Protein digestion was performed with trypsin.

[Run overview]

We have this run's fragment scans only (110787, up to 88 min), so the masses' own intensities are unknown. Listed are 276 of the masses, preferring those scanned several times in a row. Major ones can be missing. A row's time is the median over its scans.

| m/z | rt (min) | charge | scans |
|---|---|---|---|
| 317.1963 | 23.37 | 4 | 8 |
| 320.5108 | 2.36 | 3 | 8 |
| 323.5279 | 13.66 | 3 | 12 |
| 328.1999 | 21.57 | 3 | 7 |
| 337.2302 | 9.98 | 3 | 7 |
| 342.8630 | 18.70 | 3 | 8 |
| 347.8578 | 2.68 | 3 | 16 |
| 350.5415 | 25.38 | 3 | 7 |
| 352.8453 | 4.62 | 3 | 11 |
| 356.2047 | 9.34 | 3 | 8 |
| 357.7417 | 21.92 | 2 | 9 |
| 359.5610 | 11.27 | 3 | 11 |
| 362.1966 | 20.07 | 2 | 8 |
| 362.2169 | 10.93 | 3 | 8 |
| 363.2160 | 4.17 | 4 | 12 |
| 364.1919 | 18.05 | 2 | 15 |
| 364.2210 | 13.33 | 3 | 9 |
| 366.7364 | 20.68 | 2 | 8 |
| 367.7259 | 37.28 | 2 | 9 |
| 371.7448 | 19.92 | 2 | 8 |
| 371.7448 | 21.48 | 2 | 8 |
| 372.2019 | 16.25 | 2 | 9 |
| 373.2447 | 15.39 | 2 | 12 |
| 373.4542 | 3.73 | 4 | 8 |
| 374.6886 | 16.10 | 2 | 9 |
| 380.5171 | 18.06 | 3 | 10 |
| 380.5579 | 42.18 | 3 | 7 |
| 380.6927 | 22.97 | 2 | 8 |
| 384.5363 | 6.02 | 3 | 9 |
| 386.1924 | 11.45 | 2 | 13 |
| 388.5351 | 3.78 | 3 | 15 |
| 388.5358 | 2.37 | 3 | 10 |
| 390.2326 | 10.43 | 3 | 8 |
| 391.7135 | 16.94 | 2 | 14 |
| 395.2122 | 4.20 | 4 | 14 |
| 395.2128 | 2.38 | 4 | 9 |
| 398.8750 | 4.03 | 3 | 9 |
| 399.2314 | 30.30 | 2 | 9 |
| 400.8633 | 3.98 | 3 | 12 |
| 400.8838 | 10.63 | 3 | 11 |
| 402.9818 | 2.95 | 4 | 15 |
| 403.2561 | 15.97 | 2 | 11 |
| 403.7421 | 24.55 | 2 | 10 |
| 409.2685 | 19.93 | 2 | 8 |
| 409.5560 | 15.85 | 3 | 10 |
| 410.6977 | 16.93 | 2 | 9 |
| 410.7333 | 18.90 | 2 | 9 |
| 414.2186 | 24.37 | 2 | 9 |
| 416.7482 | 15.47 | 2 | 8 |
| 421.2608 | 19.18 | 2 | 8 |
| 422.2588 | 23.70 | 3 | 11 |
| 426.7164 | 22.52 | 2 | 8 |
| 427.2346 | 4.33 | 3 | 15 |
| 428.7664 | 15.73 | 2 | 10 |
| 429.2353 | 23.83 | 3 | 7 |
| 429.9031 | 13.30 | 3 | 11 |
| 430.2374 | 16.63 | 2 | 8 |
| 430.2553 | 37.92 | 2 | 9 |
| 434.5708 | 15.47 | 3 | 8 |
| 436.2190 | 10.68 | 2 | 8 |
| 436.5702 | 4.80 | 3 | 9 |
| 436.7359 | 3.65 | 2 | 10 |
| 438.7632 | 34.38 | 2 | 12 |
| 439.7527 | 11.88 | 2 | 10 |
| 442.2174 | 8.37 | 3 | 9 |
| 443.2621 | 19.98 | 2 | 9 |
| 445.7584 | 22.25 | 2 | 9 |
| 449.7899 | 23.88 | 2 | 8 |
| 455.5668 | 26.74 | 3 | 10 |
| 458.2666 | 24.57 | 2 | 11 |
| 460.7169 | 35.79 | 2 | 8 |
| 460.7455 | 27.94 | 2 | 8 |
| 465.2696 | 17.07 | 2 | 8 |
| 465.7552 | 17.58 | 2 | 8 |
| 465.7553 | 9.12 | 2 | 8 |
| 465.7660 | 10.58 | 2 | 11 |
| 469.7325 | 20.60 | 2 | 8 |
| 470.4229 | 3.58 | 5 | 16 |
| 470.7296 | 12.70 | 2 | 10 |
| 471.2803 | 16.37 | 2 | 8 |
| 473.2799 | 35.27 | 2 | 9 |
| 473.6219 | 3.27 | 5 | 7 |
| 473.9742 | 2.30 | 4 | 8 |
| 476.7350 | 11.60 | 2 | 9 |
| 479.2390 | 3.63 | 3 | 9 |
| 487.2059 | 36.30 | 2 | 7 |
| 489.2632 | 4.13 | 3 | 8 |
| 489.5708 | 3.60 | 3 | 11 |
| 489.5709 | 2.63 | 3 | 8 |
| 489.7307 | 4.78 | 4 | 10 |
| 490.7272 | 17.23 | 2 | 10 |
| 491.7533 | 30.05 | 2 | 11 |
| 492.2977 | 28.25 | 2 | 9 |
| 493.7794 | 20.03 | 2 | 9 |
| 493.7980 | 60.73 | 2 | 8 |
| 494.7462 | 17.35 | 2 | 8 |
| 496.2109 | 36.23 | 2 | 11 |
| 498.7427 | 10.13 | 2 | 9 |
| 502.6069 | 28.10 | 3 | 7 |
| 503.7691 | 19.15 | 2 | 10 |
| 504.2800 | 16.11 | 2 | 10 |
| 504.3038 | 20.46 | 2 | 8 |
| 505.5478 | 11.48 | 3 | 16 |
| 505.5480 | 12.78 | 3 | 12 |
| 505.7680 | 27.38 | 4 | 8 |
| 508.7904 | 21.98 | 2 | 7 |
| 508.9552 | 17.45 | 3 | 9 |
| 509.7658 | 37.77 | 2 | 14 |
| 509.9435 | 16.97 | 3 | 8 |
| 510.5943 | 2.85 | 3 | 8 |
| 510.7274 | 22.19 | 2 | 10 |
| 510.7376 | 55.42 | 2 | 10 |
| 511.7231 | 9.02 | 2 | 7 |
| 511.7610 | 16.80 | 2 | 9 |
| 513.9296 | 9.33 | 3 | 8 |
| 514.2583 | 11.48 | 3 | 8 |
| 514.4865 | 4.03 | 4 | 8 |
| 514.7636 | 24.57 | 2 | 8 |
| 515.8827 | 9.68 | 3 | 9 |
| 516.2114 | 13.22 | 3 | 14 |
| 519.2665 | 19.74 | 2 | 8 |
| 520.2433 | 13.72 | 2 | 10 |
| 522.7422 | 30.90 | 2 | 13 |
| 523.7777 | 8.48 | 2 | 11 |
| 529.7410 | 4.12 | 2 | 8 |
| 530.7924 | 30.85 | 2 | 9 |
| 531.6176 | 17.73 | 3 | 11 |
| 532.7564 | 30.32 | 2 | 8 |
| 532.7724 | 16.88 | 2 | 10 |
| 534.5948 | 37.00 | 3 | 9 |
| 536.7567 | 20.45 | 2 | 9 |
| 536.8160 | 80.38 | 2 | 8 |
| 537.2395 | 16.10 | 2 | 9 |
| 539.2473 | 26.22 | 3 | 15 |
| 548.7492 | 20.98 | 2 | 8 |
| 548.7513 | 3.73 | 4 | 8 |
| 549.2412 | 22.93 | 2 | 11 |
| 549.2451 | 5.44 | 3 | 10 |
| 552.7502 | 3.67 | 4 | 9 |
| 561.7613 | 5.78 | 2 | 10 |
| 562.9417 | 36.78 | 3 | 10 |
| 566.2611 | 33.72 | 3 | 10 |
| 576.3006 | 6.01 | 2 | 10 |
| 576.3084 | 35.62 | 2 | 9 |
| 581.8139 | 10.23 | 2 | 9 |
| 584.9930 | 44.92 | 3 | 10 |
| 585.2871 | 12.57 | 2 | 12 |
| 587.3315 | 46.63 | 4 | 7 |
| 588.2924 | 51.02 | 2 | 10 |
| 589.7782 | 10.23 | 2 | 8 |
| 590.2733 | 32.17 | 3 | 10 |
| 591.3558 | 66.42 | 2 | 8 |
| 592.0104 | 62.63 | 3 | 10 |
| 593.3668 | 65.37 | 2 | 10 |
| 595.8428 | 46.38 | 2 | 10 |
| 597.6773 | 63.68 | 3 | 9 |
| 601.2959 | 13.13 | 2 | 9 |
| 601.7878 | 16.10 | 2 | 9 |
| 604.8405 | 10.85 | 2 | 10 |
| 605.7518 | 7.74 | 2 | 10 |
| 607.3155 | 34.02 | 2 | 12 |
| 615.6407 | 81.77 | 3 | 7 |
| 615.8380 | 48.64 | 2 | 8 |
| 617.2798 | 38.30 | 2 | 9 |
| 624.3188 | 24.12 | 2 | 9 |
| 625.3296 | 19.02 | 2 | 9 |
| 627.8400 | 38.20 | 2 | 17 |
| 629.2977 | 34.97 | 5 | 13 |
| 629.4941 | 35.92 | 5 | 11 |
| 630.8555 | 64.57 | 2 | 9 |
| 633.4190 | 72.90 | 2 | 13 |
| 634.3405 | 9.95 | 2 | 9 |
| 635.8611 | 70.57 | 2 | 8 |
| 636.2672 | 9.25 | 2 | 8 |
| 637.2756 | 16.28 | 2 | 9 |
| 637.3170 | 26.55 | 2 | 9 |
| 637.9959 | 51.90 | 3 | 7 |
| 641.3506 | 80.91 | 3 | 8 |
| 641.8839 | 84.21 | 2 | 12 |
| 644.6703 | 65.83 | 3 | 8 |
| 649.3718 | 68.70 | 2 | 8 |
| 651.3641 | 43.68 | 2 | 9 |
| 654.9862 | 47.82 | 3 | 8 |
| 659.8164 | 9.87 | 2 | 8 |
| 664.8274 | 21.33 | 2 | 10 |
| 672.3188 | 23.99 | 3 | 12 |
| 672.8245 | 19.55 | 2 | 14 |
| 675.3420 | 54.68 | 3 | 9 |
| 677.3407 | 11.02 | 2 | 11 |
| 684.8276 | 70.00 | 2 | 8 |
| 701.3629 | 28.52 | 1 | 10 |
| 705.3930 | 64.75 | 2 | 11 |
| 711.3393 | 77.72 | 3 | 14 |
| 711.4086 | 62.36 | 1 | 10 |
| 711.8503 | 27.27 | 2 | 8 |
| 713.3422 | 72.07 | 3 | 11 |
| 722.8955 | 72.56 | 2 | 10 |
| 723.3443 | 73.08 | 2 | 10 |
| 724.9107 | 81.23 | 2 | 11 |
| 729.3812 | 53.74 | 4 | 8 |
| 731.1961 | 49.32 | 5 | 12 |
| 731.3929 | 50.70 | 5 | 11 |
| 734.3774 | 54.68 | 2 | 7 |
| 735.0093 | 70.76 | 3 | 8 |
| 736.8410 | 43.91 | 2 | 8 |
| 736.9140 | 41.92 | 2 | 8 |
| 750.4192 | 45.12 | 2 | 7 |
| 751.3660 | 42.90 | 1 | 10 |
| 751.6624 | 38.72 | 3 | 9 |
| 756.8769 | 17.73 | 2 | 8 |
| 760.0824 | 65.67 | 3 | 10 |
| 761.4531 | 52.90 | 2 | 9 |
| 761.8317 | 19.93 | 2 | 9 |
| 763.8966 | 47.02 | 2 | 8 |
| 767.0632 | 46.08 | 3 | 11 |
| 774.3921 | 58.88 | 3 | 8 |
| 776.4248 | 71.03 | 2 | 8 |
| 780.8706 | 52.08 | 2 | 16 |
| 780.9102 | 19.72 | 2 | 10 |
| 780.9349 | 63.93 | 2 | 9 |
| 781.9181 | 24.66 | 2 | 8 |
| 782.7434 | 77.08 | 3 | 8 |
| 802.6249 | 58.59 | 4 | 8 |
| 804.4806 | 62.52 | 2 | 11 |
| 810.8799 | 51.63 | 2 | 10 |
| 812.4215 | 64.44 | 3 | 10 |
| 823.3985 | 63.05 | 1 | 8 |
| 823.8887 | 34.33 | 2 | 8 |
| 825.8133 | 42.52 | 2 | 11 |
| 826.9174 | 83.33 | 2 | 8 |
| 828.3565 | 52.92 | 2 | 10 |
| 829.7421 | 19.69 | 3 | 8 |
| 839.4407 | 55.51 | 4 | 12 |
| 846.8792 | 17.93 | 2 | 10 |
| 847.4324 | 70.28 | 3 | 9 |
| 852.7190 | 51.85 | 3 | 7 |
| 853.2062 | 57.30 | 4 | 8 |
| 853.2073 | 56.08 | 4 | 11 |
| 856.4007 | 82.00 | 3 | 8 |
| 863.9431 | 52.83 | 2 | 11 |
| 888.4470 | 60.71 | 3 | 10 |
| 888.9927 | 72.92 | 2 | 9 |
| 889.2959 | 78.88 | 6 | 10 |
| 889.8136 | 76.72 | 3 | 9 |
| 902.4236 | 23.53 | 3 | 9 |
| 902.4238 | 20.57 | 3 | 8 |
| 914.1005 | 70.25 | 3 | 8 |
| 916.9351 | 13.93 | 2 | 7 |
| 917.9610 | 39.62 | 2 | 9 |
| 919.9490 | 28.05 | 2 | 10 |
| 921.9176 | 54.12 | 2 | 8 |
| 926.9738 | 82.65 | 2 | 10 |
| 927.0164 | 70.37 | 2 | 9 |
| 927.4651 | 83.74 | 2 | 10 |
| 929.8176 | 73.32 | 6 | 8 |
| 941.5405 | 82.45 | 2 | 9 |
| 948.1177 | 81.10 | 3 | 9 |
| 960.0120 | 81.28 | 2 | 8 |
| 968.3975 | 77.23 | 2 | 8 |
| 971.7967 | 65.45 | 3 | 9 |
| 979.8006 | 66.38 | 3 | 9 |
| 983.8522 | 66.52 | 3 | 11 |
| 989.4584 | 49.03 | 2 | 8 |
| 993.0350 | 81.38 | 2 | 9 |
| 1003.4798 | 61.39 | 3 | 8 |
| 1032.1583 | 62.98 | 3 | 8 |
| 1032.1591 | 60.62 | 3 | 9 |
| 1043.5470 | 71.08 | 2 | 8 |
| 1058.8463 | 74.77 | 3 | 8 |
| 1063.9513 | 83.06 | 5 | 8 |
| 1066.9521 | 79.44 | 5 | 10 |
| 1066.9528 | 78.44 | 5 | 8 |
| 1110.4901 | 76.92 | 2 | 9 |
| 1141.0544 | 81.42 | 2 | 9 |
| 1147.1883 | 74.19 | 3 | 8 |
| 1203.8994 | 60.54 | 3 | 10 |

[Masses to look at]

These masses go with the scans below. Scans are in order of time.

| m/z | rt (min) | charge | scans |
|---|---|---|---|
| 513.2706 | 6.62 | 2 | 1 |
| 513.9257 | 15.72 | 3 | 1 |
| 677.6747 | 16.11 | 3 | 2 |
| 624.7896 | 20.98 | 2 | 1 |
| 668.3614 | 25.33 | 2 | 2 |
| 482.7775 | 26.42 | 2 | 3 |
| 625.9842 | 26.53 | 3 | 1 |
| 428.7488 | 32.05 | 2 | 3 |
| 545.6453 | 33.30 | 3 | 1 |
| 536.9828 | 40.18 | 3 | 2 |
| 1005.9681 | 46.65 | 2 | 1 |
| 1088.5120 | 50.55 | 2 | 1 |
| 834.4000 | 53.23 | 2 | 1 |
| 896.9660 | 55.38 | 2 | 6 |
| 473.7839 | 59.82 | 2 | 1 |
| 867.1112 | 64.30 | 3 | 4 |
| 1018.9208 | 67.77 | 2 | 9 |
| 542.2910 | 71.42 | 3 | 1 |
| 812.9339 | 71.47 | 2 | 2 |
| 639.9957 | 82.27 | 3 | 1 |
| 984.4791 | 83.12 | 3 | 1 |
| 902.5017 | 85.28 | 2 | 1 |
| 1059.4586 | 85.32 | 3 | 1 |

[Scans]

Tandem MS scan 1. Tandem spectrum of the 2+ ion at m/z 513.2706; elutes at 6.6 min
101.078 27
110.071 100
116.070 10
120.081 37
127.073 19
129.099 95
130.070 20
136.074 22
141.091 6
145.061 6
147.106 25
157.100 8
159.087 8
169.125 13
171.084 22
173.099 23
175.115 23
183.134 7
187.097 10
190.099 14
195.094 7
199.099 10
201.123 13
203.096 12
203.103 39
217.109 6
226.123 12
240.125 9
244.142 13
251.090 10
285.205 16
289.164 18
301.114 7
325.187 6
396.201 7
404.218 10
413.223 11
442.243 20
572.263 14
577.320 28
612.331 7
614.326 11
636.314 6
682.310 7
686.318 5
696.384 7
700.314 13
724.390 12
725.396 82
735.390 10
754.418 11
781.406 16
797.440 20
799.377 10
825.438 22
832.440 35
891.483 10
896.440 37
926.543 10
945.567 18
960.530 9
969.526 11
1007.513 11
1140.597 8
Rank 1: KPVQMM[Oxidation]FK as its M+1 isotope (possible); or KPVQM[Oxidation]MFK as its M+1 isotope (unlikely)
Too few site-determining ions to place the modification firmly.
Annotated peaks for the leading candidate:
101.078 27 ?
110.071 100 ?
116.070 10 ?
120.081 37 Imm-F
127.073 19 ?
129.099 95 ?
130.070 20 ?
136.074 22 ?
141.091 6 ?
145.061 6 ?
147.106 25 ?
157.100 8 ?
159.087 8 ?
169.125 13 ?
171.084 22 ?
173.099 23 ?
175.115 23 ?
183.134 7 ?
187.097 10 ?
190.099 14 ?
195.094 7 ?
199.099 10 ?
201.123 13 ?
203.096 12 ?
203.103 39 ?
217.109 6 ?
226.123 12 ?
240.125 9 ?
244.142 13 ?
251.090 10 ?
285.205 16 ?
289.164 18 ?
301.114 7 ?
325.187 6 ?
396.201 7 ?
404.218 10 ?
413.223 11 ?
442.243 20 ?
572.263 14 y4
577.320 28 ?
612.331 7 ?
614.326 11 ?
636.314 6 y5-CH4SO
682.310 7 ?
686.318 5 ?
696.384 7 ?
700.314 13 y5
724.390 12 ?
725.396 82 ?
735.390 10 y6-CH4SO
754.418 11 ?
781.406 16 ?
797.440 20 ?
799.377 10 y6
825.438 22 ?
832.440 35 y7-CH4SO
891.483 10 ?
896.440 37 y7
926.543 10 ?
945.567 18 ?
960.530 9 ?
969.526 11 ?
1007.513 11 ?
1140.597 8 ?

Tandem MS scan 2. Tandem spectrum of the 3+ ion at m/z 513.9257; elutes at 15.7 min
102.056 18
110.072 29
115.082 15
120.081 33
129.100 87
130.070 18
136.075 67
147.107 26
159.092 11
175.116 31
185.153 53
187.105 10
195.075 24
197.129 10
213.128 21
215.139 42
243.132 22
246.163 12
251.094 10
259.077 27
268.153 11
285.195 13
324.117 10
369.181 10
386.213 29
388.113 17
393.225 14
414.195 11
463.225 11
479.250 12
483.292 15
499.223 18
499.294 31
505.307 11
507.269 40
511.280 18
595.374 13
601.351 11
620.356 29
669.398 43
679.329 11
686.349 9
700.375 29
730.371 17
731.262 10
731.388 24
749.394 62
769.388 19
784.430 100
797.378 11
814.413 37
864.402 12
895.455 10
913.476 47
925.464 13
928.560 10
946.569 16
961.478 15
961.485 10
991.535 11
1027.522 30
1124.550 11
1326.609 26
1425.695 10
Rank 1: LVSDYFNGKEPNR as its M+1 isotope (confident)
Annotated peaks:
102.056 18 Imm-E
110.072 29 ?
115.082 15 ?
120.081 33 Imm-F
129.100 87 ?
130.070 18 ?
136.075 67 Imm-Y
147.107 26 ?
159.092 11 ?
175.116 31 y1
185.153 53 ?
187.105 10 ?
195.075 24 ?
197.129 10 ?
213.128 21 ?
215.139 42 ?
243.132 22 ?
246.163 12 ?
251.094 10 ?
259.077 27 ?
268.153 11 ?
285.195 13 ?
324.117 10 ?
369.181 10 ?
386.213 29 y3
388.113 17 ?
393.225 14 ?
414.195 11 ?
463.225 11 ?
479.250 12 ?
483.292 15 ?
499.223 18 ?
499.294 31 ?
505.307 11 ?
507.269 40 ?
511.280 18 ?
595.374 13 ?
601.351 11 ?
620.356 29 ?
669.398 43 ?
679.329 11 ?
686.349 9 ?
700.375 29 y6
730.371 17 ?
731.262 10 ?
731.388 24 ?
749.394 62 ?
769.388 19 ?
784.430 100 ?
797.378 11 y7-NH3
814.413 37 y7
864.402 12 ?
895.455 10 ?
913.476 47 ?
925.464 13 ?
928.560 10 ?
946.569 16 ?
961.478 15 ?
961.485 10 y8
991.535 11 ?
1027.522 30 ?
1124.550 11 y9
1326.609 26 y11
1425.695 10 y12

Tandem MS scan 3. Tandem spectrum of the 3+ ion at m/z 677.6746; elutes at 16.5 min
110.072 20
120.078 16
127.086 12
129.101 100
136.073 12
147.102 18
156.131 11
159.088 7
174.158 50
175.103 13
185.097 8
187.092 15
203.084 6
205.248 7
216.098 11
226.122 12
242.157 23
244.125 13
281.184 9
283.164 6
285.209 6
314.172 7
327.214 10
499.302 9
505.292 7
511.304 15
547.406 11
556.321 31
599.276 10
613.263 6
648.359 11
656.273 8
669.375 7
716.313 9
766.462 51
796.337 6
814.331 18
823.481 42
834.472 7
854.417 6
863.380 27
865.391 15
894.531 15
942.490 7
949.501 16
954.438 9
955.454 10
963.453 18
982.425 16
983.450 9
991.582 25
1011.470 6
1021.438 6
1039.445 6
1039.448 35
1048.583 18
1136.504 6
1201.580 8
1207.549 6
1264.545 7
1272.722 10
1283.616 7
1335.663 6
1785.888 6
Rank 1: FGGHYVQGHVDSVATITSR (probable)
Annotated peaks:
110.072 20 Imm-H
120.078 16 Imm-F
127.086 12 ?
129.101 100 ?
136.073 12 Imm-Y
147.102 18 ?
156.131 11 ?
159.088 7 ?
174.158 50 ?
175.103 13 ?
185.097 8 ?
187.092 15 ?
203.084 6 ?
205.248 7 ?
216.098 11 ?
226.122 12 ?
242.157 23 ?
244.125 13 ?
281.184 9 ?
283.164 6 ?
285.209 6 ?
314.172 7 ?
327.214 10 ?
499.302 9 ?
505.292 7 ?
511.304 15 ?
547.406 11 ?
556.321 31 ?
599.276 10 b11++
613.263 6 ?
648.359 11 y6
656.273 8 ?
669.375 7 ?
716.313 9 ?
766.462 51 ?
796.337 6 ?
814.331 18 ?
823.481 42 ?
834.472 7 y8
854.417 6 ?
863.380 27 ?
865.391 15 ?
894.531 15 ?
942.490 7 y18++
949.501 16 y9
954.438 9 ?
955.454 10 a9
963.453 18 ?
982.425 16 ?
983.450 9 b9
991.582 25 ?
1011.470 6 ?
1021.438 6 ?
1039.445 6 ?
1039.448 35 ?
1048.583 18 y10
1136.504 6 ?
1201.580 8 ?
1207.549 6 ?
1264.545 7 ?
1272.722 10 ?
1283.616 7 ?
1335.663 6 ?
1785.888 6 ?

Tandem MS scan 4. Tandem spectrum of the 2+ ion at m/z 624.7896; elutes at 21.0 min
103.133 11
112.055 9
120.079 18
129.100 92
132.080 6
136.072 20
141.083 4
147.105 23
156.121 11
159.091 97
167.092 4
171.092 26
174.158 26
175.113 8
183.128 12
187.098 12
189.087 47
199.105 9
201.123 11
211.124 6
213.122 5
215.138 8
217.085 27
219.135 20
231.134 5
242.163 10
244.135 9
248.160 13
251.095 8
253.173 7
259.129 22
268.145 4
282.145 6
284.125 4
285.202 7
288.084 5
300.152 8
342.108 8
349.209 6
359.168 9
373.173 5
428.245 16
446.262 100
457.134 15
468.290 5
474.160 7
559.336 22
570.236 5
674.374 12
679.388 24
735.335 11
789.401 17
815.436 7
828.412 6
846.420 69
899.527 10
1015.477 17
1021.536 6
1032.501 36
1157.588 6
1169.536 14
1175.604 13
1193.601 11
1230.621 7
Rank 1: SEWGDDIPTTK (confident)
Annotated peaks:
103.133 11 ?
112.055 9 ?
120.079 18 ?
129.100 92 ?
132.080 6 ?
136.072 20 ?
141.083 4 ?
147.105 23 ?
156.121 11 ?
159.091 97 Imm-W
167.092 4 ?
171.092 26 ?
174.158 26 ?
175.113 8 ?
183.128 12 ?
187.098 12 ?
189.087 47 a2
199.105 9 ?
201.123 11 ?
211.124 6 ?
213.122 5 ?
215.138 8 ?
217.085 27 b2
219.135 20 ?
231.134 5 y2-NH3
242.163 10 ?
244.135 9 ?
248.160 13 y2
251.095 8 ?
253.173 7 ?
259.129 22 ?
268.145 4 ?
282.145 6 ?
284.125 4 ?
285.202 7 ?
288.084 5 int(GDD)
300.152 8 ?
342.108 8 ?
349.209 6 y3
359.168 9 ?
373.173 5 ?
428.245 16 ?
446.262 100 y4
457.134 15 ?
468.290 5 ?
474.160 7 int(WGDD)
559.336 22 ?
570.236 5 ?
674.374 12 y6
679.388 24 ?
735.335 11 ?
789.401 17 y7
815.436 7 ?
828.412 6 y8-H2O
846.420 69 y8
899.527 10 ?
1015.477 17 y9-NH3
1021.536 6 ?
1032.501 36 y9
1157.588 6 ?
1169.536 14 ?
1175.604 13 ?
1193.601 11 ?
1230.621 7 ?

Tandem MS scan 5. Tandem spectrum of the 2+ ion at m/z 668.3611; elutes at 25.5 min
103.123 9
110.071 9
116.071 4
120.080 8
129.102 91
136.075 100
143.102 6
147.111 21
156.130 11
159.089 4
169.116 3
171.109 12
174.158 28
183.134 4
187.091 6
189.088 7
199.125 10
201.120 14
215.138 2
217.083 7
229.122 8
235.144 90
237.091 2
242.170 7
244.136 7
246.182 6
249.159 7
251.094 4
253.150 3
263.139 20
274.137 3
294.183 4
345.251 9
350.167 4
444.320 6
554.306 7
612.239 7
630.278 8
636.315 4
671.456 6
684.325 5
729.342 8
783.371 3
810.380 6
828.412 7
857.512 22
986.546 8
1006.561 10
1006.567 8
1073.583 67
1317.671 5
Rank 1: YVSEGENLVVVK (confident)
Annotated peaks:
103.123 9 ?
110.071 9 ?
116.071 4 ?
120.080 8 ?
129.102 91 y1-H2O
136.075 100 Imm-Y
143.102 6 ?
147.111 21 y1
156.130 11 ?
159.089 4 ?
169.116 3 ?
171.109 12 ?
174.158 28 ?
183.134 4 ?
187.091 6 ?
189.088 7 int(SE-CO)
199.125 10 ?
201.120 14 ?
215.138 2 ?
217.083 7 int(SE)
229.122 8 ?
235.144 90 a2
237.091 2 ?
242.170 7 ?
244.136 7 ?
246.182 6 y2
249.159 7 ?
251.094 4 ?
253.150 3 ?
263.139 20 b2
274.137 3 ?
294.183 4 ?
345.251 9 y3
350.167 4 b3
444.320 6 y4
554.306 7 ?
612.239 7 ?
630.278 8 ?
636.315 4 ?
671.456 6 y6
684.325 5 ?
729.342 8 ?
783.371 3 ?
810.380 6 ?
828.412 7 ?
857.512 22 y8
986.546 8 y9
1006.561 10 ?
1006.567 8 ?
1073.583 67 y10
1317.671 5 ?

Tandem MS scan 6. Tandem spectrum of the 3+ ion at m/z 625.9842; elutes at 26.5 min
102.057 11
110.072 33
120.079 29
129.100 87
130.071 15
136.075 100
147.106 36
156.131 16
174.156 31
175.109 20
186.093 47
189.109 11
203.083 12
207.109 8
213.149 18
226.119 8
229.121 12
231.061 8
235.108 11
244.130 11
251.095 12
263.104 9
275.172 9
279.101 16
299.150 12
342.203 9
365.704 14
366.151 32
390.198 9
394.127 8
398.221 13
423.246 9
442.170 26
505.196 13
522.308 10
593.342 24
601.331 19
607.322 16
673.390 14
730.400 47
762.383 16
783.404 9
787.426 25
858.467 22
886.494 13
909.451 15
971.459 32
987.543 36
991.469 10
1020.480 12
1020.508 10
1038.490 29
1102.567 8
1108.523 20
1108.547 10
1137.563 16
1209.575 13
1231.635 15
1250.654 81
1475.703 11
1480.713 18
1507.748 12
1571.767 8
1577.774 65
Rank 1: ANLPGTITHGMYSSATVR (possible)
Annotated peaks:
102.057 11 ?
110.072 33 Imm-H
120.079 29 ?
129.100 87 ?
130.071 15 ?
136.075 100 Imm-Y
147.106 36 ?
156.131 16 ?
174.156 31 ?
175.109 20 ?
186.093 47 ?
189.109 11 ?
203.083 12 ?
207.109 8 ?
213.149 18 ?
226.119 8 ?
229.121 12 ?
231.061 8 ?
235.108 11 ?
244.130 11 ?
251.095 12 ?
263.104 9 ?
275.172 9 ?
279.101 16 ?
299.150 12 ?
342.203 9 ?
365.704 14 ?
366.151 32 ?
390.198 9 ?
394.127 8 ?
398.221 13 ?
423.246 9 ?
442.170 26 ?
505.196 13 ?
522.308 10 ?
593.342 24 ?
601.331 19 ?
607.322 16 int(PGTITH)
673.390 14 ?
730.400 47 ?
762.383 16 ?
783.404 9 y7
787.426 25 ?
858.467 22 ?
886.494 13 ?
909.451 15 ?
971.459 32 y9
987.543 36 ?
991.469 10 ?
1020.480 12 ?
1020.508 10 ?
1038.490 29 ?
1102.567 8 ?
1108.523 20 y10
1108.547 10 ?
1137.563 16 ?
1209.575 13 y11
1231.635 15 ?
1250.654 81 ?
1475.703 11 ?
1480.713 18 y14
1507.748 12 ?
1571.767 8 ?
1577.774 65 y15

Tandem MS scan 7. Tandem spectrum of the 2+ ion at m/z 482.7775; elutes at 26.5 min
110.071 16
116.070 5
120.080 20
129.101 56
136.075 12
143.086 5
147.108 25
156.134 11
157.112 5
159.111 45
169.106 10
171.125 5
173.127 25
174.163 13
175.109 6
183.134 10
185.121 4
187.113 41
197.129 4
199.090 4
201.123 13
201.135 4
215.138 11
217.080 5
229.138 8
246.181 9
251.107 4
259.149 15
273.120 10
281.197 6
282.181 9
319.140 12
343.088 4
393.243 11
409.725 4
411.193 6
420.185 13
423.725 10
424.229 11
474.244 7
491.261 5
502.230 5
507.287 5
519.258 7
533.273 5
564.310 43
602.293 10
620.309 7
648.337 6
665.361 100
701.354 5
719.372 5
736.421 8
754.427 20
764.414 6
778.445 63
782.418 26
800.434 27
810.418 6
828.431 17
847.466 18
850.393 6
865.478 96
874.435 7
Rank 1: VSLTGNFVK (confident)
Annotated peaks:
110.071 16 ?
116.070 5 ?
120.080 20 Imm-F
129.101 56 y1-H2O
136.075 12 ?
143.086 5 ?
147.108 25 ?
156.134 11 ?
157.112 5 ?
159.111 45 a2
169.106 10 ?
171.125 5 ?
173.127 25 int(SL-CO)
174.163 13 ?
175.109 6 ?
183.134 10 ?
185.121 4 ?
187.113 41 ?
197.129 4 int(LT-H2O)
199.090 4 ?
201.123 13 int(SL)
201.135 4 ?
215.138 11 int(LT)
217.080 5 ?
229.138 8 ?
246.181 9 y2
251.107 4 ?
259.149 15 ?
273.120 10 int(TGN)
281.197 6 ?
282.181 9 b3-H2O
319.140 12 int(GNF)
343.088 4 ?
393.243 11 ?
409.725 4 ?
411.193 6 ?
420.185 13 int(TGNF)
423.725 10 ?
424.229 11 ?
474.244 7 ?
491.261 5 ?
502.230 5 ?
507.287 5 y4
519.258 7 ?
533.273 5 ?
564.310 43 y5
602.293 10 ?
620.309 7 ?
648.337 6 y6-NH3
665.361 100 y6
701.354 5 ?
719.372 5 b7
736.421 8 ?
754.427 20 ?
764.414 6 ?
778.445 63 y7
782.418 26 ?
800.434 27 b8-H2O
810.418 6 ?
828.431 17 ?
847.466 18 y8-H2O
850.393 6 ?
865.478 96 y8
874.435 7 ?

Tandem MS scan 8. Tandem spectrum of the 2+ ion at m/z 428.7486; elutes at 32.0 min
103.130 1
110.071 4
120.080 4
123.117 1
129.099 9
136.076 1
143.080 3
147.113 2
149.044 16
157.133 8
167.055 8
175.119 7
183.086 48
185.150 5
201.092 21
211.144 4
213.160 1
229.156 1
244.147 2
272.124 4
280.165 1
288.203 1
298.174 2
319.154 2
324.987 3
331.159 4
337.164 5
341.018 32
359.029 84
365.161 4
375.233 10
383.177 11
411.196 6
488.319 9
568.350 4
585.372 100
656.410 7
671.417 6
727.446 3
Rank 1: [Acetyl]-SAAPISLR (confident)
Annotated peaks:
103.130 1 ?
110.071 4 ?
120.080 4 ?
123.117 1 ?
129.099 9 ?
136.076 1 ?
143.080 3 ?
147.113 2 ?
149.044 16 ?
157.133 8 ?
167.055 8 ?
175.119 7 y1
183.086 48 ?
185.150 5 ?
201.092 21 ?
211.144 4 ?
213.160 1 ?
229.156 1 ?
244.147 2 ?
272.124 4 b3
280.165 1 int(PIS-H2O)
288.203 1 y2
298.174 2 int(PIS)
319.154 2 ?
324.987 3 ?
331.159 4 ?
337.164 5 ?
341.018 32 ?
359.029 84 ?
365.161 4 ?
375.233 10 y3
383.177 11 ?
411.196 6 ?
488.319 9 y4
568.350 4 y5-NH3
585.372 100 y5
656.410 7 y6
671.417 6 ?
727.446 3 y7

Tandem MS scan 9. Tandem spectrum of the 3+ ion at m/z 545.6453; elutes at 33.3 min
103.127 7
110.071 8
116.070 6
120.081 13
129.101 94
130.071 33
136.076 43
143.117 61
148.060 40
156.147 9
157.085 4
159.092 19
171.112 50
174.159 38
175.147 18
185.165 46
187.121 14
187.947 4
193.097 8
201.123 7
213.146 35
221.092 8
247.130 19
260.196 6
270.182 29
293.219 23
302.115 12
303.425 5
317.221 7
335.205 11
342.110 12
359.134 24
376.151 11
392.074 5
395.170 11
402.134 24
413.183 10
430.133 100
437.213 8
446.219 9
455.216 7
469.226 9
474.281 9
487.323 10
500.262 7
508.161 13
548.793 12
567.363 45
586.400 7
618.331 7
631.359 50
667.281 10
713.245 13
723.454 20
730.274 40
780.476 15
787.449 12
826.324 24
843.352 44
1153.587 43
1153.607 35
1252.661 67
Rank 1: AVVIVGDSNGHVGLGIK (confident)
Annotated peaks:
103.127 7 ?
110.071 8 Imm-H
116.070 6 ?
120.081 13 ?
129.101 94 y1-H2O
130.071 33 ?
136.076 43 ?
143.117 61 a2
148.060 40 ?
156.147 9 ?
157.085 4 ?
159.092 19 ?
171.112 50 b2
174.159 38 ?
175.147 18 ?
185.165 46 ?
187.121 14 ?
187.947 4 ?
193.097 8 ?
201.123 7 ?
213.146 35 ?
221.092 8 ?
247.130 19 ?
260.196 6 y2
270.182 29 b3
293.219 23 ?
302.115 12 ?
303.425 5 ?
317.221 7 y3
335.205 11 ?
342.110 12 ?
359.134 24 ?
376.151 11 ?
392.074 5 ?
395.170 11 ?
402.134 24 ?
413.183 10 ?
430.133 100 ?
437.213 8 ?
446.219 9 ?
455.216 7 ?
469.226 9 ?
474.281 9 ?
487.323 10 y5
500.262 7 ?
508.161 13 ?
548.793 12 y11++
567.363 45 ?
586.400 7 y6
618.331 7 y13-NH3++
631.359 50 ?
667.281 10 ?
713.245 13 ?
723.454 20 y7
730.274 40 ?
780.476 15 y8
787.449 12 ?
826.324 24 ?
843.352 44 ?
1153.587 43 y12
1153.607 35 ?
1252.661 67 y13

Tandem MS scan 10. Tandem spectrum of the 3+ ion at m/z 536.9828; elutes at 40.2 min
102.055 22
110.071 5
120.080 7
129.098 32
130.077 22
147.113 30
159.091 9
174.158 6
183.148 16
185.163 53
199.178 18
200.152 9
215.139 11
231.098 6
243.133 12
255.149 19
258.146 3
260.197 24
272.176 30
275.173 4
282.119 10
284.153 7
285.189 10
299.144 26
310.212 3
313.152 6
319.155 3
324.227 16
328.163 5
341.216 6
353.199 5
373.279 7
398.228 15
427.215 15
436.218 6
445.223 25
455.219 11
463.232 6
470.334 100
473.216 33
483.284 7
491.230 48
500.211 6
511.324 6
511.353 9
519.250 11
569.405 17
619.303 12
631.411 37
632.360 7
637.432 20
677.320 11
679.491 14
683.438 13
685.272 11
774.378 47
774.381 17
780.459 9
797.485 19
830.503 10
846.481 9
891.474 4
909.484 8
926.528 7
Rank 1: LVQGLATENNVPLIK (confident)
Annotated peaks:
102.055 22 Imm-E
110.071 5 ?
120.080 7 ?
129.098 32 ?
130.077 22 ?
147.113 30 y1
159.091 9 ?
174.158 6 ?
183.148 16 ?
185.163 53 a2
199.178 18 ?
200.152 9 ?
215.139 11 ?
231.098 6 ?
243.133 12 ?
255.149 19 ?
258.146 3 ?
260.197 24 y2
272.176 30 ?
275.173 4 ?
282.119 10 ?
284.153 7 ?
285.189 10 ?
299.144 26 ?
310.212 3 int(VPL)
313.152 6 ?
319.155 3 ?
324.227 16 int(PLI)
328.163 5 int(NNV)
341.216 6 b3
353.199 5 ?
373.279 7 y3
398.228 15 ?
427.215 15 ?
436.218 6 ?
445.223 25 ?
455.219 11 ?
463.232 6 ?
470.334 100 y4
473.216 33 ?
483.284 7 ?
491.230 48 ?
500.211 6 ?
511.324 6 b5
511.353 9 ?
519.250 11 ?
569.405 17 y5
619.303 12 ?
631.411 37 ?
632.360 7 ?
637.432 20 ?
677.320 11 ?
679.491 14 ?
683.438 13 y6
685.272 11 ?
774.378 47 ?
774.381 17 ?
780.459 9 y7-NH3
797.485 19 y7
830.503 10 ?
846.481 9 ?
891.474 4 ?
909.484 8 ?
926.528 7 y8

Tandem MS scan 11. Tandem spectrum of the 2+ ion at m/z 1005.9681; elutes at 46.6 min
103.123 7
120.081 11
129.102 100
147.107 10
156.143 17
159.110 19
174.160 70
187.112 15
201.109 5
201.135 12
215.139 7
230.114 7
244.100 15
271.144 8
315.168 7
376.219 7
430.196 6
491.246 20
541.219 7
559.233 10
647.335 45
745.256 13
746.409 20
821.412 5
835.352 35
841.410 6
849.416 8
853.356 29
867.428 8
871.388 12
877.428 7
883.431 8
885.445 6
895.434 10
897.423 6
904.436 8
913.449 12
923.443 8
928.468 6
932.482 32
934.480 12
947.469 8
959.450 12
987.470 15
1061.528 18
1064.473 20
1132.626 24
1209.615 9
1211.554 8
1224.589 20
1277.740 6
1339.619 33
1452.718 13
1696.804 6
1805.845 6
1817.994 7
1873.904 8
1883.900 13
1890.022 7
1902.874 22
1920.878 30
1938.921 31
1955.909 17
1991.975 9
Rank 1: SVQDEIDYEWVGVDTQK (confident)
Annotated peaks:
103.123 7 ?
120.081 11 ?
129.102 100 y1-H2O
147.107 10 ?
156.143 17 ?
159.110 19 a2
174.160 70 ?
187.112 15 ?
201.109 5 ?
201.135 12 ?
215.139 7 ?
230.114 7 ?
244.100 15 ?
271.144 8 ?
315.168 7 b3
376.219 7 y3
430.196 6 b4
491.246 20 y4
541.219 7 b5-H2O
559.233 10 b5
647.335 45 y6
745.256 13 ?
746.409 20 y7
821.412 5 ?
835.352 35 ?
841.410 6 ?
849.416 8 ?
853.356 29 ?
867.428 8 ?
871.388 12 ?
877.428 7 ?
883.431 8 ?
885.445 6 ?
895.434 10 ?
897.423 6 ?
904.436 8 ?
913.449 12 ?
923.443 8 ?
928.468 6 ?
932.482 32 y8
934.480 12 ?
947.469 8 ?
959.450 12 ?
987.470 15 ?
1061.528 18 y9
1064.473 20 ?
1132.626 24 ?
1209.615 9 ?
1211.554 8 ?
1224.589 20 y10
1277.740 6 ?
1339.619 33 y11
1452.718 13 y12
1696.804 6 y14
1805.845 6 ?
1817.994 7 ?
1873.904 8 ?
1883.900 13 ?
1890.022 7 ?
1902.874 22 ?
1920.878 30 ?
1938.921 31 ?
1955.909 17 ?
1991.975 9 ?

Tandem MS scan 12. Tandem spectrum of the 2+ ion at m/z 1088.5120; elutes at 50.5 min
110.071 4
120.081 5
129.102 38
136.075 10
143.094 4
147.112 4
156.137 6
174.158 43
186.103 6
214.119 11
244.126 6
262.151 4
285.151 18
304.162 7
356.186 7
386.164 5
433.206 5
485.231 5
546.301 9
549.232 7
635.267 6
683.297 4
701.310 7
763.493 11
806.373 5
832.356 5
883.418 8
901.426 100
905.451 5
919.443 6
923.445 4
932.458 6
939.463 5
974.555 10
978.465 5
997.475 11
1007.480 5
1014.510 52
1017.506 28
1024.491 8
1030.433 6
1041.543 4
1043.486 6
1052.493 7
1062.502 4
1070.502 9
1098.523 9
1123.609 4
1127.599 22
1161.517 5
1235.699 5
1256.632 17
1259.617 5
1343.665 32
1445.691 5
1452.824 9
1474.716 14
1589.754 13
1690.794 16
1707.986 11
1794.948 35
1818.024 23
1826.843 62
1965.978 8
Rank 1: VNAAETDMSEILPEEIEER as its M+1 isotope (confident)
Annotated peaks:
110.071 4 ?
120.081 5 ?
129.102 38 ?
136.075 10 ?
143.094 4 ?
147.112 4 ?
156.137 6 ?
174.158 43 ?
186.103 6 ?
214.119 11 b2
244.126 6 ?
262.151 4 ?
285.151 18 b3
304.162 7 y2
356.186 7 b4
386.164 5 ?
433.206 5 y3
485.231 5 b5
546.301 9 ?
549.232 7 ?
635.267 6 ?
683.297 4 b7-H2O
701.310 7 b7
763.493 11 ?
806.373 5 ?
832.356 5 b8
883.418 8 y7-H2O
901.426 100 y7
905.451 5 ?
919.443 6 ?
923.445 4 ?
932.458 6 ?
939.463 5 ?
974.555 10 ?
978.465 5 ?
997.475 11 y8-NH3
1007.480 5 ?
1014.510 52 y8
1017.506 28 ?
1024.491 8 ?
1030.433 6 b10-H2O
1041.543 4 ?
1043.486 6 ?
1052.493 7 ?
1062.502 4 ?
1070.502 9 ?
1098.523 9 ?
1123.609 4 ?
1127.599 22 y9
1161.517 5 b11
1235.699 5 ?
1256.632 17 y10
1259.617 5 ?
1343.665 32 y11
1445.691 5 ?
1452.824 9 ?
1474.716 14 y12
1589.754 13 y13
1690.794 16 y14
1707.986 11 ?
1794.948 35 ?
1818.024 23 ?
1826.843 62 ?
1965.978 8 ?

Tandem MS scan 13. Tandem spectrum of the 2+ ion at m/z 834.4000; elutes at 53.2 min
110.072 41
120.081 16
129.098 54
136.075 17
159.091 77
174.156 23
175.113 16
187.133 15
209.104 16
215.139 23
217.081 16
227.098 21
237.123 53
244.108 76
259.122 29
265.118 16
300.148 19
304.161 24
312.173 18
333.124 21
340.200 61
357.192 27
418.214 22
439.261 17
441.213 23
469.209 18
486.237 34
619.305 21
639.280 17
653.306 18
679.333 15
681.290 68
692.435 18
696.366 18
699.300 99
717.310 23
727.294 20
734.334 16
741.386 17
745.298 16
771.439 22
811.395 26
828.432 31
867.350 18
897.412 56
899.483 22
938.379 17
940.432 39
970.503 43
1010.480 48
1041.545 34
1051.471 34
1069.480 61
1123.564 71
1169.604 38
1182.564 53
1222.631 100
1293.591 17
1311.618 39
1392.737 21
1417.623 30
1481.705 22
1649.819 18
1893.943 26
Rank 1: WGLEIEEDQEVHAL (confident)
Annotated peaks:
110.072 41 Imm-H
120.081 16 ?
129.098 54 ?
136.075 17 ?
159.091 77 Imm-W
174.156 23 ?
175.113 16 ?
187.133 15 ?
209.104 16 ?
215.139 23 ?
217.081 16 ?
227.098 21 ?
237.123 53 ?
244.108 76 b2
259.122 29 ?
265.118 16 ?
300.148 19 ?
304.161 24 ?
312.173 18 ?
333.124 21 ?
340.200 61 y3
357.192 27 b3
418.214 22 ?
439.261 17 y4
441.213 23 ?
469.209 18 ?
486.237 34 b4
619.305 21 ?
639.280 17 ?
653.306 18 ?
679.333 15 y6-NH3
681.290 68 ?
692.435 18 ?
696.366 18 y6
699.300 99 ?
717.310 23 ?
727.294 20 ?
734.334 16 ?
741.386 17 ?
745.298 16 ?
771.439 22 ?
811.395 26 y7
828.432 31 ?
867.350 18 ?
897.412 56 ?
899.483 22 ?
938.379 17 ?
940.432 39 y8
970.503 43 ?
1010.480 48 ?
1041.545 34 ?
1051.471 34 y9-H2O
1069.480 61 y9
1123.564 71 ?
1169.604 38 ?
1182.564 53 y10
1222.631 100 ?
1293.591 17 y11-H2O
1311.618 39 y11
1392.737 21 ?
1417.623 30 ?
1481.705 22 y13
1649.819 18 ?
1893.943 26 ?

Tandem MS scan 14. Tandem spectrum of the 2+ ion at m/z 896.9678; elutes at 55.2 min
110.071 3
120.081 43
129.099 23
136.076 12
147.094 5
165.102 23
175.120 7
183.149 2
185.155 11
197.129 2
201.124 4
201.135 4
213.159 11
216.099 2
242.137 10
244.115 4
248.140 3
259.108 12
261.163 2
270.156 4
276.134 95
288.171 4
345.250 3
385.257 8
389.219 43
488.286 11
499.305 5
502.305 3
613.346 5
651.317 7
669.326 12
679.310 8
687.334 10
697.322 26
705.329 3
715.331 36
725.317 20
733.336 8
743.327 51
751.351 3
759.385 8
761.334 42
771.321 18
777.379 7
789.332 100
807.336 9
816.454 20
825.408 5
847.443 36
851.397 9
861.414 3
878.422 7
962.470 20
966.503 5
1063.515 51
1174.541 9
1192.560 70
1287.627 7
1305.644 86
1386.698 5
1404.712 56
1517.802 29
Rank 1: unassigned

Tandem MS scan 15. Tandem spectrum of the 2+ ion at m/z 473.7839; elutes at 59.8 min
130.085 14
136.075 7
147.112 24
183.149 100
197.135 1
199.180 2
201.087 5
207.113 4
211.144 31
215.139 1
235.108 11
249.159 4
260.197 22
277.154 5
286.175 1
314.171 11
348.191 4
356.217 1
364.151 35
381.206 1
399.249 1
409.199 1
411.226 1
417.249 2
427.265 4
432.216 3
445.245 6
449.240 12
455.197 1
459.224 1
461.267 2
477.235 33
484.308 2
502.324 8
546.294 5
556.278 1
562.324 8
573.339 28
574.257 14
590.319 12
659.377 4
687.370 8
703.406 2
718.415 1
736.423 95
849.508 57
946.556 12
Rank 1: PLYAEILK (probable); or PLYAELLK (unlikely)
Leucine and isoleucine cannot be told apart here.
Annotated peaks for the leading candidate:
130.085 14 y1-NH3
136.075 7 Imm-Y
147.112 24 y1
183.149 100 a2
197.135 1 ?
199.180 2 ?
201.087 5 int(AE)
207.113 4 int(YA-CO)
211.144 31 b2
215.139 1 ?
235.108 11 int(YA)
249.159 4 int(LY-CO)
260.197 22 y2
277.154 5 int(LY)
286.175 1 ?
314.171 11 int(AEI)
348.191 4 int(LYA)
356.217 1 int(EIL)
364.151 35 int(YAE)
381.206 1 ?
399.249 1 ?
409.199 1 ?
411.226 1 ?
417.249 2 a4
427.265 4 ?
432.216 3 ?
445.245 6 b4
449.240 12 ?
455.197 1 ?
459.224 1 ?
461.267 2 ?
477.235 33 int(LYAE)
484.308 2 y4-H2O
502.324 8 y4
546.294 5 ?
556.278 1 b5-H2O
562.324 8 ?
573.339 28 ?
574.257 14 ?
590.319 12 ?
659.377 4 a6
687.370 8 b6
703.406 2 ?
718.415 1 y6-H2O
736.423 95 y6
849.508 57 y7
946.556 12 precursor

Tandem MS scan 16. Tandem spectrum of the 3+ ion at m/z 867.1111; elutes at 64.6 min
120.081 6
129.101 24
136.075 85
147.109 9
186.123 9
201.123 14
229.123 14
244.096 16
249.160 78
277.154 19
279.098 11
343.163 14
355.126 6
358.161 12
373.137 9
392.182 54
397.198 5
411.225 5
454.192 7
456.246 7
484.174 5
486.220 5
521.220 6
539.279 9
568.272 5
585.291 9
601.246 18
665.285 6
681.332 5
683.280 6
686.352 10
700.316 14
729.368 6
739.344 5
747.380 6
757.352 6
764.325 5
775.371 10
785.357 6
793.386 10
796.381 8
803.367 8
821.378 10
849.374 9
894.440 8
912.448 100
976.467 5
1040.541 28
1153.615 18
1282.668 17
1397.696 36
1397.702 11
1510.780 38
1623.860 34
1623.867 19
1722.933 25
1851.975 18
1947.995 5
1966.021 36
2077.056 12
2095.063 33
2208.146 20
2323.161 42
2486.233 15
Rank 1: IYDLENEVLIDELKPEFAGYTK (confident)
Annotated peaks:
120.081 6 Imm-F
129.101 24 y1-H2O
136.075 85 Imm-Y
147.109 9 ?
186.123 9 ?
201.123 14 ?
229.123 14 ?
244.096 16 ?
249.160 78 a2
277.154 19 b2
279.098 11 int(YD)
343.163 14 int(NEV)
355.126 6 int(ENE-H2O)
358.161 12 int(DLE)
373.137 9 int(ENE)
392.182 54 b3
397.198 5 ?
411.225 5 y3
454.192 7 ?
456.246 7 int(NEVL)
484.174 5 ?
486.220 5 int(LENE)
521.220 6 ?
539.279 9 y5
568.272 5 ?
585.291 9 ?
601.246 18 ?
665.285 6 ?
681.332 5 ?
683.280 6 ?
686.352 10 y6
700.316 14 ?
729.368 6 ?
739.344 5 ?
747.380 6 y13-NH3++
757.352 6 ?
764.325 5 ?
775.371 10 ?
785.357 6 ?
793.386 10 ?
796.381 8 ?
803.367 8 ?
821.378 10 ?
849.374 9 ?
894.440 8 y8-H2O
912.448 100 y8
976.467 5 b8
1040.541 28 y9
1153.615 18 ?
1282.668 17 y11
1397.696 36 y12
1397.702 11 ?
1510.780 38 y13
1623.860 34 y14
1623.867 19 ?
1722.933 25 y15
1851.975 18 y16
1947.995 5 y17-H2O
1966.021 36 y17
2077.056 12 y18-H2O
2095.063 33 y18
2208.146 20 y19
2323.161 42 y20
2486.233 15 y21

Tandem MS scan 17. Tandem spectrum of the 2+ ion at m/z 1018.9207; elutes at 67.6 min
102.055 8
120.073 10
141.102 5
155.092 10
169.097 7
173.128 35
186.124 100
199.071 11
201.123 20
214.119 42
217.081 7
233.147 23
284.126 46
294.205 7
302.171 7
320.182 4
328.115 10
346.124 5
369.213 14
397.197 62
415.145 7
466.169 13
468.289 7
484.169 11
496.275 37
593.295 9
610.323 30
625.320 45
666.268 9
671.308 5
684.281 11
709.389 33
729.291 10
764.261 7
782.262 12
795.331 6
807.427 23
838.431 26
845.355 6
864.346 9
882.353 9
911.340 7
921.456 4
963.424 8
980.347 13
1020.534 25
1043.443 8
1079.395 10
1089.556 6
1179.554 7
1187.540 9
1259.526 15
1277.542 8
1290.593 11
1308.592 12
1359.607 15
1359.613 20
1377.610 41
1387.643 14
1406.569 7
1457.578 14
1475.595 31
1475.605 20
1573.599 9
Rank 1: unassigned

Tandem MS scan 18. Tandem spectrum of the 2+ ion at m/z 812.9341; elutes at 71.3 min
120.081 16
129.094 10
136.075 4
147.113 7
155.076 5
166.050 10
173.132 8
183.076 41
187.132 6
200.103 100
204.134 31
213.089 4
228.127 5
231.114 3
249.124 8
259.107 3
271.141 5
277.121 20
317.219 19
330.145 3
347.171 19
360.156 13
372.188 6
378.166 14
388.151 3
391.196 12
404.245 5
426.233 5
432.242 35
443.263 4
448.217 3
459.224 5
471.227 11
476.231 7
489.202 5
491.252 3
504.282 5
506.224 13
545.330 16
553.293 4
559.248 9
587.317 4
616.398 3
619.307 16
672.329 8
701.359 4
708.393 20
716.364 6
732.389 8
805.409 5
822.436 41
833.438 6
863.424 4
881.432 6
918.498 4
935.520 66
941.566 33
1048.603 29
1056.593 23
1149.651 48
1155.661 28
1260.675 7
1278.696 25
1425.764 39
Rank 1: AQFETILNYIDIGK (confident)
Annotated peaks:
120.081 16 Imm-F
129.094 10 ?
136.075 4 Imm-Y
147.113 7 y1
155.076 5 ?
166.050 10 ?
173.132 8 ?
183.076 41 b2-NH3
187.132 6 ?
200.103 100 b2
204.134 31 y2
213.089 4 ?
228.127 5 ?
231.114 3 ?
249.124 8 int(FE-CO)
259.107 3 int(FE-H2O)
271.141 5 ?
277.121 20 int(FE)
317.219 19 y3
330.145 3 b3-NH3
347.171 19 b3
360.156 13 int(FET-H2O)
372.188 6 ?
378.166 14 int(FET)
388.151 3 ?
391.196 12 int(LNY)
404.245 5 ?
426.233 5 ?
432.242 35 y4
443.263 4 ?
448.217 3 ?
459.224 5 ?
471.227 11 ?
476.231 7 ?
489.202 5 ?
491.252 3 int(FETI)
504.282 5 int(ILNY)
506.224 13 int(QFET)
545.330 16 y5
553.293 4 ?
559.248 9 b5-H2O
587.317 4 ?
616.398 3 ?
619.307 16 ?
672.329 8 b6-H2O
701.359 4 ?
708.393 20 y6
716.364 6 ?
732.389 8 ?
805.409 5 y7-NH3
822.436 41 y7
833.438 6 ?
863.424 4 ?
881.432 6 ?
918.498 4 y8-NH3
935.520 66 y8
941.566 33 ?
1048.603 29 y9
1056.593 23 ?
1149.651 48 y10
1155.661 28 ?
1260.675 7 y11-H2O
1278.696 25 y11
1425.764 39 y12
Further peaks fit a co-eluting peptide: SLGNVVDPLDVISGIK, charge 2, m/z 813.46; its peaks: 372.188 (b4), 941.566 (y9), 1056.593 (y10), 1155.661 (y11)

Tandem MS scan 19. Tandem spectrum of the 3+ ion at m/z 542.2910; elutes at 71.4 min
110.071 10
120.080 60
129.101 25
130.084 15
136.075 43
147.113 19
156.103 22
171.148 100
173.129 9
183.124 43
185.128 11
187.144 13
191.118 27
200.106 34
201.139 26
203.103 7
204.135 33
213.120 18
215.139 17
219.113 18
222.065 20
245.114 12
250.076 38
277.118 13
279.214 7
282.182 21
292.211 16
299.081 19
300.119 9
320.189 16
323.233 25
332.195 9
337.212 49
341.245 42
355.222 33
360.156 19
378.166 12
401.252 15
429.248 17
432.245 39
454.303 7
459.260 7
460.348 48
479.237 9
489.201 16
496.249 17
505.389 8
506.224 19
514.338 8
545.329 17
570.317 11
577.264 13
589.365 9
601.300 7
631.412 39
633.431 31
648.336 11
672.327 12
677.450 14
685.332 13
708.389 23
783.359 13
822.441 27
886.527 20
Same neutral mass as scan 18, in a different charge state and at about the same time. The peaks in common include that scan's b2, y1, y2, y4, y5, y6 and y7.
Rank 1: AQFETILNYIDIGK (confident)
Annotated peaks:
110.071 10 ?
120.080 60 Imm-F
129.101 25 y1-H2O
130.084 15 y1-NH3
136.075 43 Imm-Y
147.113 19 y1
156.103 22 ?
171.148 100 ?
173.129 9 ?
183.124 43 ?
185.128 11 ?
187.144 13 ?
191.118 27 ?
200.106 34 b2
201.139 26 ?
203.103 7 ?
204.135 33 y2
213.120 18 ?
215.139 17 ?
219.113 18 ?
222.065 20 ?
245.114 12 ?
250.076 38 ?
277.118 13 ?
279.214 7 ?
282.182 21 ?
292.211 16 ?
299.081 19 ?
300.119 9 ?
320.189 16 ?
323.233 25 ?
332.195 9 ?
337.212 49 ?
341.245 42 ?
355.222 33 ?
360.156 19 int(FET-H2O)
378.166 12 int(FET)
401.252 15 ?
429.248 17 ?
432.245 39 y4
454.303 7 ?
459.260 7 y8-H2O++
460.348 48 ?
479.237 9 ?
489.201 16 ?
496.249 17 ?
505.389 8 ?
506.224 19 int(QFET)
514.338 8 ?
545.329 17 y5
570.317 11 ?
577.264 13 b5
589.365 9 ?
601.300 7 ?
631.412 39 ?
633.431 31 ?
648.336 11 ?
672.327 12 b6-H2O
677.450 14 ?
685.332 13 ?
708.389 23 y6
783.359 13 ?
822.441 27 y7
886.527 20 ?

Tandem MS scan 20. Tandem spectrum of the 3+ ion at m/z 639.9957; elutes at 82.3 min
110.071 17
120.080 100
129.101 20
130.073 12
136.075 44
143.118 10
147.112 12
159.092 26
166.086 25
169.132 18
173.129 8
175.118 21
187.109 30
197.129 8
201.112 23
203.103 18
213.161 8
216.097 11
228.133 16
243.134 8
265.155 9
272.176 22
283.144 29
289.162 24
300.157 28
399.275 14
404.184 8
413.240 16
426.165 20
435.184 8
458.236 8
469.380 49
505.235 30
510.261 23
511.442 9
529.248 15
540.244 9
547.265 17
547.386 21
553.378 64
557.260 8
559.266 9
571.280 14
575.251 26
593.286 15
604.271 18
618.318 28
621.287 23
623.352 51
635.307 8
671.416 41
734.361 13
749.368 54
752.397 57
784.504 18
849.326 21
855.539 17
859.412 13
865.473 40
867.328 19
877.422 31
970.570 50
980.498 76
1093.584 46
Rank 1: LNEDTLVGVVQMITDNR as its M+1 isotope (probable)
Annotated peaks:
110.071 17 ?
120.080 100 ?
129.101 20 ?
130.073 12 ?
136.075 44 ?
143.118 10 ?
147.112 12 ?
159.092 26 ?
166.086 25 ?
169.132 18 ?
173.129 8 ?
175.118 21 y1
187.109 30 ?
197.129 8 ?
201.112 23 ?
203.103 18 ?
213.161 8 ?
216.097 11 ?
228.133 16 b2
243.134 8 ?
265.155 9 ?
272.176 22 ?
283.144 29 ?
289.162 24 y2
300.157 28 ?
399.275 14 ?
404.184 8 y3
413.240 16 ?
426.165 20 ?
435.184 8 ?
458.236 8 ?
469.380 49 ?
505.235 30 y4
510.261 23 ?
511.442 9 ?
529.248 15 ?
540.244 9 ?
547.265 17 ?
547.386 21 ?
553.378 64 ?
557.260 8 ?
559.266 9 ?
571.280 14 ?
575.251 26 ?
593.286 15 ?
604.271 18 ?
618.318 28 y5
621.287 23 ?
623.352 51 ?
635.307 8 ?
671.416 41 ?
734.361 13 ?
749.368 54 y6
752.397 57 ?
784.504 18 ?
849.326 21 ?
855.539 17 ?
859.412 13 y7-H2O
865.473 40 ?
867.328 19 ?
877.422 31 y7
970.570 50 ?
980.498 76 ?
1093.584 46 ?

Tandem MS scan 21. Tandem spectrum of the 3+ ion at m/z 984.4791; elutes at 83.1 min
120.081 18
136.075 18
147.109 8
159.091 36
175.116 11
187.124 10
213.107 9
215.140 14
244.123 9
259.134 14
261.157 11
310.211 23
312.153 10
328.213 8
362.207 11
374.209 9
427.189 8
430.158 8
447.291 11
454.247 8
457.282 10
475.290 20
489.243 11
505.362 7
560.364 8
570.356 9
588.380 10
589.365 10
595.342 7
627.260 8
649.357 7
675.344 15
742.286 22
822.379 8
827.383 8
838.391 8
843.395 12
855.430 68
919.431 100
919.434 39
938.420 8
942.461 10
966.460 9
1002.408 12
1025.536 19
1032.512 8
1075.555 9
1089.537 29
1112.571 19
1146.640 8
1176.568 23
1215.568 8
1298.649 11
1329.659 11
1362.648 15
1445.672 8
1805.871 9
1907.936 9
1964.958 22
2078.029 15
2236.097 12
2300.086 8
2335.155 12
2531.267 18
Rank 1: LTLFLPDVDAEDIM[Oxidation]WSGLPM[Oxidation]SVDQAR (confident)
Annotated peaks:
120.081 18 Imm-F
136.075 18 ?
147.109 8 ?
159.091 36 Imm-W
175.116 11 y1
187.124 10 ?
213.107 9 ?
215.140 14 b2
244.123 9 ?
259.134 14 ?
261.157 11 ?
310.211 23 b3-H2O
312.153 10 int(PDV)
328.213 8 ?
362.207 11 int(TLF)
374.209 9 y3
427.189 8 ?
430.158 8 ?
447.291 11 ?
454.247 8 ?
457.282 10 b4-H2O
475.290 20 b4
489.243 11 y4
505.362 7 ?
560.364 8 ?
570.356 9 ?
588.380 10 b5
589.365 10 ?
595.342 7 ?
627.260 8 int(PDVDAE)
649.357 7 ?
675.344 15 y6
742.286 22 ?
822.379 8 y7
827.383 8 ?
838.391 8 ?
843.395 12 ?
855.430 68 y8-CH4SO
919.431 100 y8
919.434 39 ?
938.420 8 ?
942.461 10 ?
966.460 9 ?
1002.408 12 ?
1025.536 19 y10-CH4SO
1032.512 8 y9
1075.555 9 ?
1089.537 29 y10
1112.571 19 y11-CH4SO
1146.640 8 ?
1176.568 23 y11
1215.568 8 ?
1298.649 11 y12-CH4SO
1329.659 11 b12
1362.648 15 y12
1445.672 8 ?
1805.871 9 ?
1907.936 9 ?
1964.958 22 ?
2078.029 15 ?
2236.097 12 ?
2300.086 8 ?
2335.155 12 ?
2531.267 18 ?

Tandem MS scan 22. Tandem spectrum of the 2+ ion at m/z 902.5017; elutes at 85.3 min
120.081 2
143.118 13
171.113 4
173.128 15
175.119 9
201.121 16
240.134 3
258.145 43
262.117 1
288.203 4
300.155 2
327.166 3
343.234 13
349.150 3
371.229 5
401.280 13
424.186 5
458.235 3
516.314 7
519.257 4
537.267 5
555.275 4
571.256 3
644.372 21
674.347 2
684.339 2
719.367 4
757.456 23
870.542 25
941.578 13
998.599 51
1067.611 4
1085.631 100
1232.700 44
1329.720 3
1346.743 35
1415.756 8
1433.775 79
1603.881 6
Rank 1: SLGISNFSGALIQDLLR (confident)
Annotated peaks:
120.081 2 Imm-F
143.118 13 int(LG-CO)
171.113 4 int(LG)
173.128 15 a2
175.119 9 y1
201.121 16 b2
240.134 3 b3-H2O
258.145 43 b3
262.117 1 int(NF)
288.203 4 y2
300.155 2 ?
327.166 3 ?
343.234 13 a4
349.150 3 int(SNF)
371.229 5 b4
401.280 13 ?
424.186 5 ?
458.235 3 ?
516.314 7 y4
519.257 4 ?
537.267 5 ?
555.275 4 b6-NH3
571.256 3 ?
644.372 21 y5
674.347 2 ?
684.339 2 ?
719.367 4 b7
757.456 23 y6
870.542 25 y7
941.578 13 y8
998.599 51 y9
1067.611 4 y10-H2O
1085.631 100 y10
1232.700 44 y11
1329.720 3 y12-NH3
1346.743 35 y12
1415.756 8 y13-H2O
1433.775 79 y13
1603.881 6 y15

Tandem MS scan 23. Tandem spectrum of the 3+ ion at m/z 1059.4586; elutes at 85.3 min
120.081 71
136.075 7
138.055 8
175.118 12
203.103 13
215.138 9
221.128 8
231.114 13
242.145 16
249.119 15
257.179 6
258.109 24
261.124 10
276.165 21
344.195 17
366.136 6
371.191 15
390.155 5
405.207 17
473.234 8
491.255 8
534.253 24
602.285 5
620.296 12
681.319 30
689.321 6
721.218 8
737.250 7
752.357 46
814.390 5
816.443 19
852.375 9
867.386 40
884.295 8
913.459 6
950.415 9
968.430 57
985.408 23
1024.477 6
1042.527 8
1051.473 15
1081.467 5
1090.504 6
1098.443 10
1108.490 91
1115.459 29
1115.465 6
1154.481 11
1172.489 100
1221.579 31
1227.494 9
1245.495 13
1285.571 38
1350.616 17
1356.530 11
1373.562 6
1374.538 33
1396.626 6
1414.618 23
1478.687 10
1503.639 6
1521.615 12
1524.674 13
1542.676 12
Rank 1: FTLEESYDMEEFLQELGM[Oxidation]TDAFEETR (confident)
Annotated peaks:
120.081 71 Imm-F
136.075 7 Imm-Y
138.055 8 ?
175.118 12 y1
203.103 13 ?
215.138 9 int(TL)
221.128 8 a2
231.114 13 b2-H2O
242.145 16 ?
249.119 15 b2
257.179 6 ?
258.109 24 int(QE)
261.124 10 ?
276.165 21 y2
344.195 17 b3-H2O
366.136 6 ?
371.191 15 int(LQE)
390.155 5 ?
405.207 17 y3
473.234 8 b4-H2O
491.255 8 b4
534.253 24 y4
602.285 5 b5-H2O
620.296 12 b5
681.319 30 y5
689.321 6 b6-H2O
721.218 8 ?
737.250 7 ?
752.357 46 y6
814.390 5 ?
816.443 19 ?
852.375 9 b7-H2O
867.386 40 y7
884.295 8 ?
913.459 6 ?
950.415 9 y8-H2O
968.430 57 y8
985.408 23 b8
1024.477 6 ?
1042.527 8 ?
1051.473 15 y9-CH4SO
1081.467 5 ?
1090.504 6 ?
1098.443 10 b9-H2O
1108.490 91 y10-CH4SO
1115.459 29 ?
1115.465 6 y9
1154.481 11 y10-H2O
1172.489 100 y10
1221.579 31 y11-CH4SO
1227.494 9 b10-H2O
1245.495 13 b10
1285.571 38 y11
1350.616 17 y12-CH4SO
1356.530 11 b11-H2O
1373.562 6 ?
1374.538 33 b11
1396.626 6 y12-H2O
1414.618 23 y12
1478.687 10 ?
1503.639 6 ?
1521.615 12 b12
1524.674 13 y13-H2O
1542.676 12 y13

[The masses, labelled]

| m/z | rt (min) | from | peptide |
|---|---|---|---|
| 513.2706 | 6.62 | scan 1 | KPVQMM[Oxidation]FK as its M+1 isotope (uncertain) |
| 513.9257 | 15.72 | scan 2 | LVSDYFNGKEPNR as its M+1 isotope |
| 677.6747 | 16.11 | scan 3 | FGGHYVQGHVDSVATITSR |
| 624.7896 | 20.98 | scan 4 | SEWGDDIPTTK |
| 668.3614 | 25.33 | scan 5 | YVSEGENLVVVK |
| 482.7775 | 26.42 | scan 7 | VSLTGNFVK |
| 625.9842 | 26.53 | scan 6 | ANLPGTITHGMYSSATVR (uncertain) |
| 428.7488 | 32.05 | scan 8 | [Acetyl]-SAAPISLR |
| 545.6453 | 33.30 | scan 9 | AVVIVGDSNGHVGLGIK |
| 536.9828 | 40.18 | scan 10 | LVQGLATENNVPLIK |
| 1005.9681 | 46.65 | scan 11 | SVQDEIDYEWVGVDTQK |
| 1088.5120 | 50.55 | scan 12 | VNAAETDMSEILPEEIEER as its M+1 isotope |
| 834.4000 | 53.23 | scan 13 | WGLEIEEDQEVHAL |
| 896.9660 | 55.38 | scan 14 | unknown |
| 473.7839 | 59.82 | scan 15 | PLYAEILK |
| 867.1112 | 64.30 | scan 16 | IYDLENEVLIDELKPEFAGYTK |
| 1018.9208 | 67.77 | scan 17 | unknown |
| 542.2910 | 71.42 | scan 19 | AQFETILNYIDIGK |
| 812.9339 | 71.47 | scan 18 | AQFETILNYIDIGK |
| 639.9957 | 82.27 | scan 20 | LNEDTLVGVVQMITDNR as its M+1 isotope |
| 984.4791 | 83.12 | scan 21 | LTLFLPDVDAEDIM[Oxidation]WSGLPM[Oxidation]SVDQAR |
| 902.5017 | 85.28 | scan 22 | SLGISNFSGALIQDLLR |
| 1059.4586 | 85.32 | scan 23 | FTLEESYDMEEFLQELGM[Oxidation]TDAFEETR |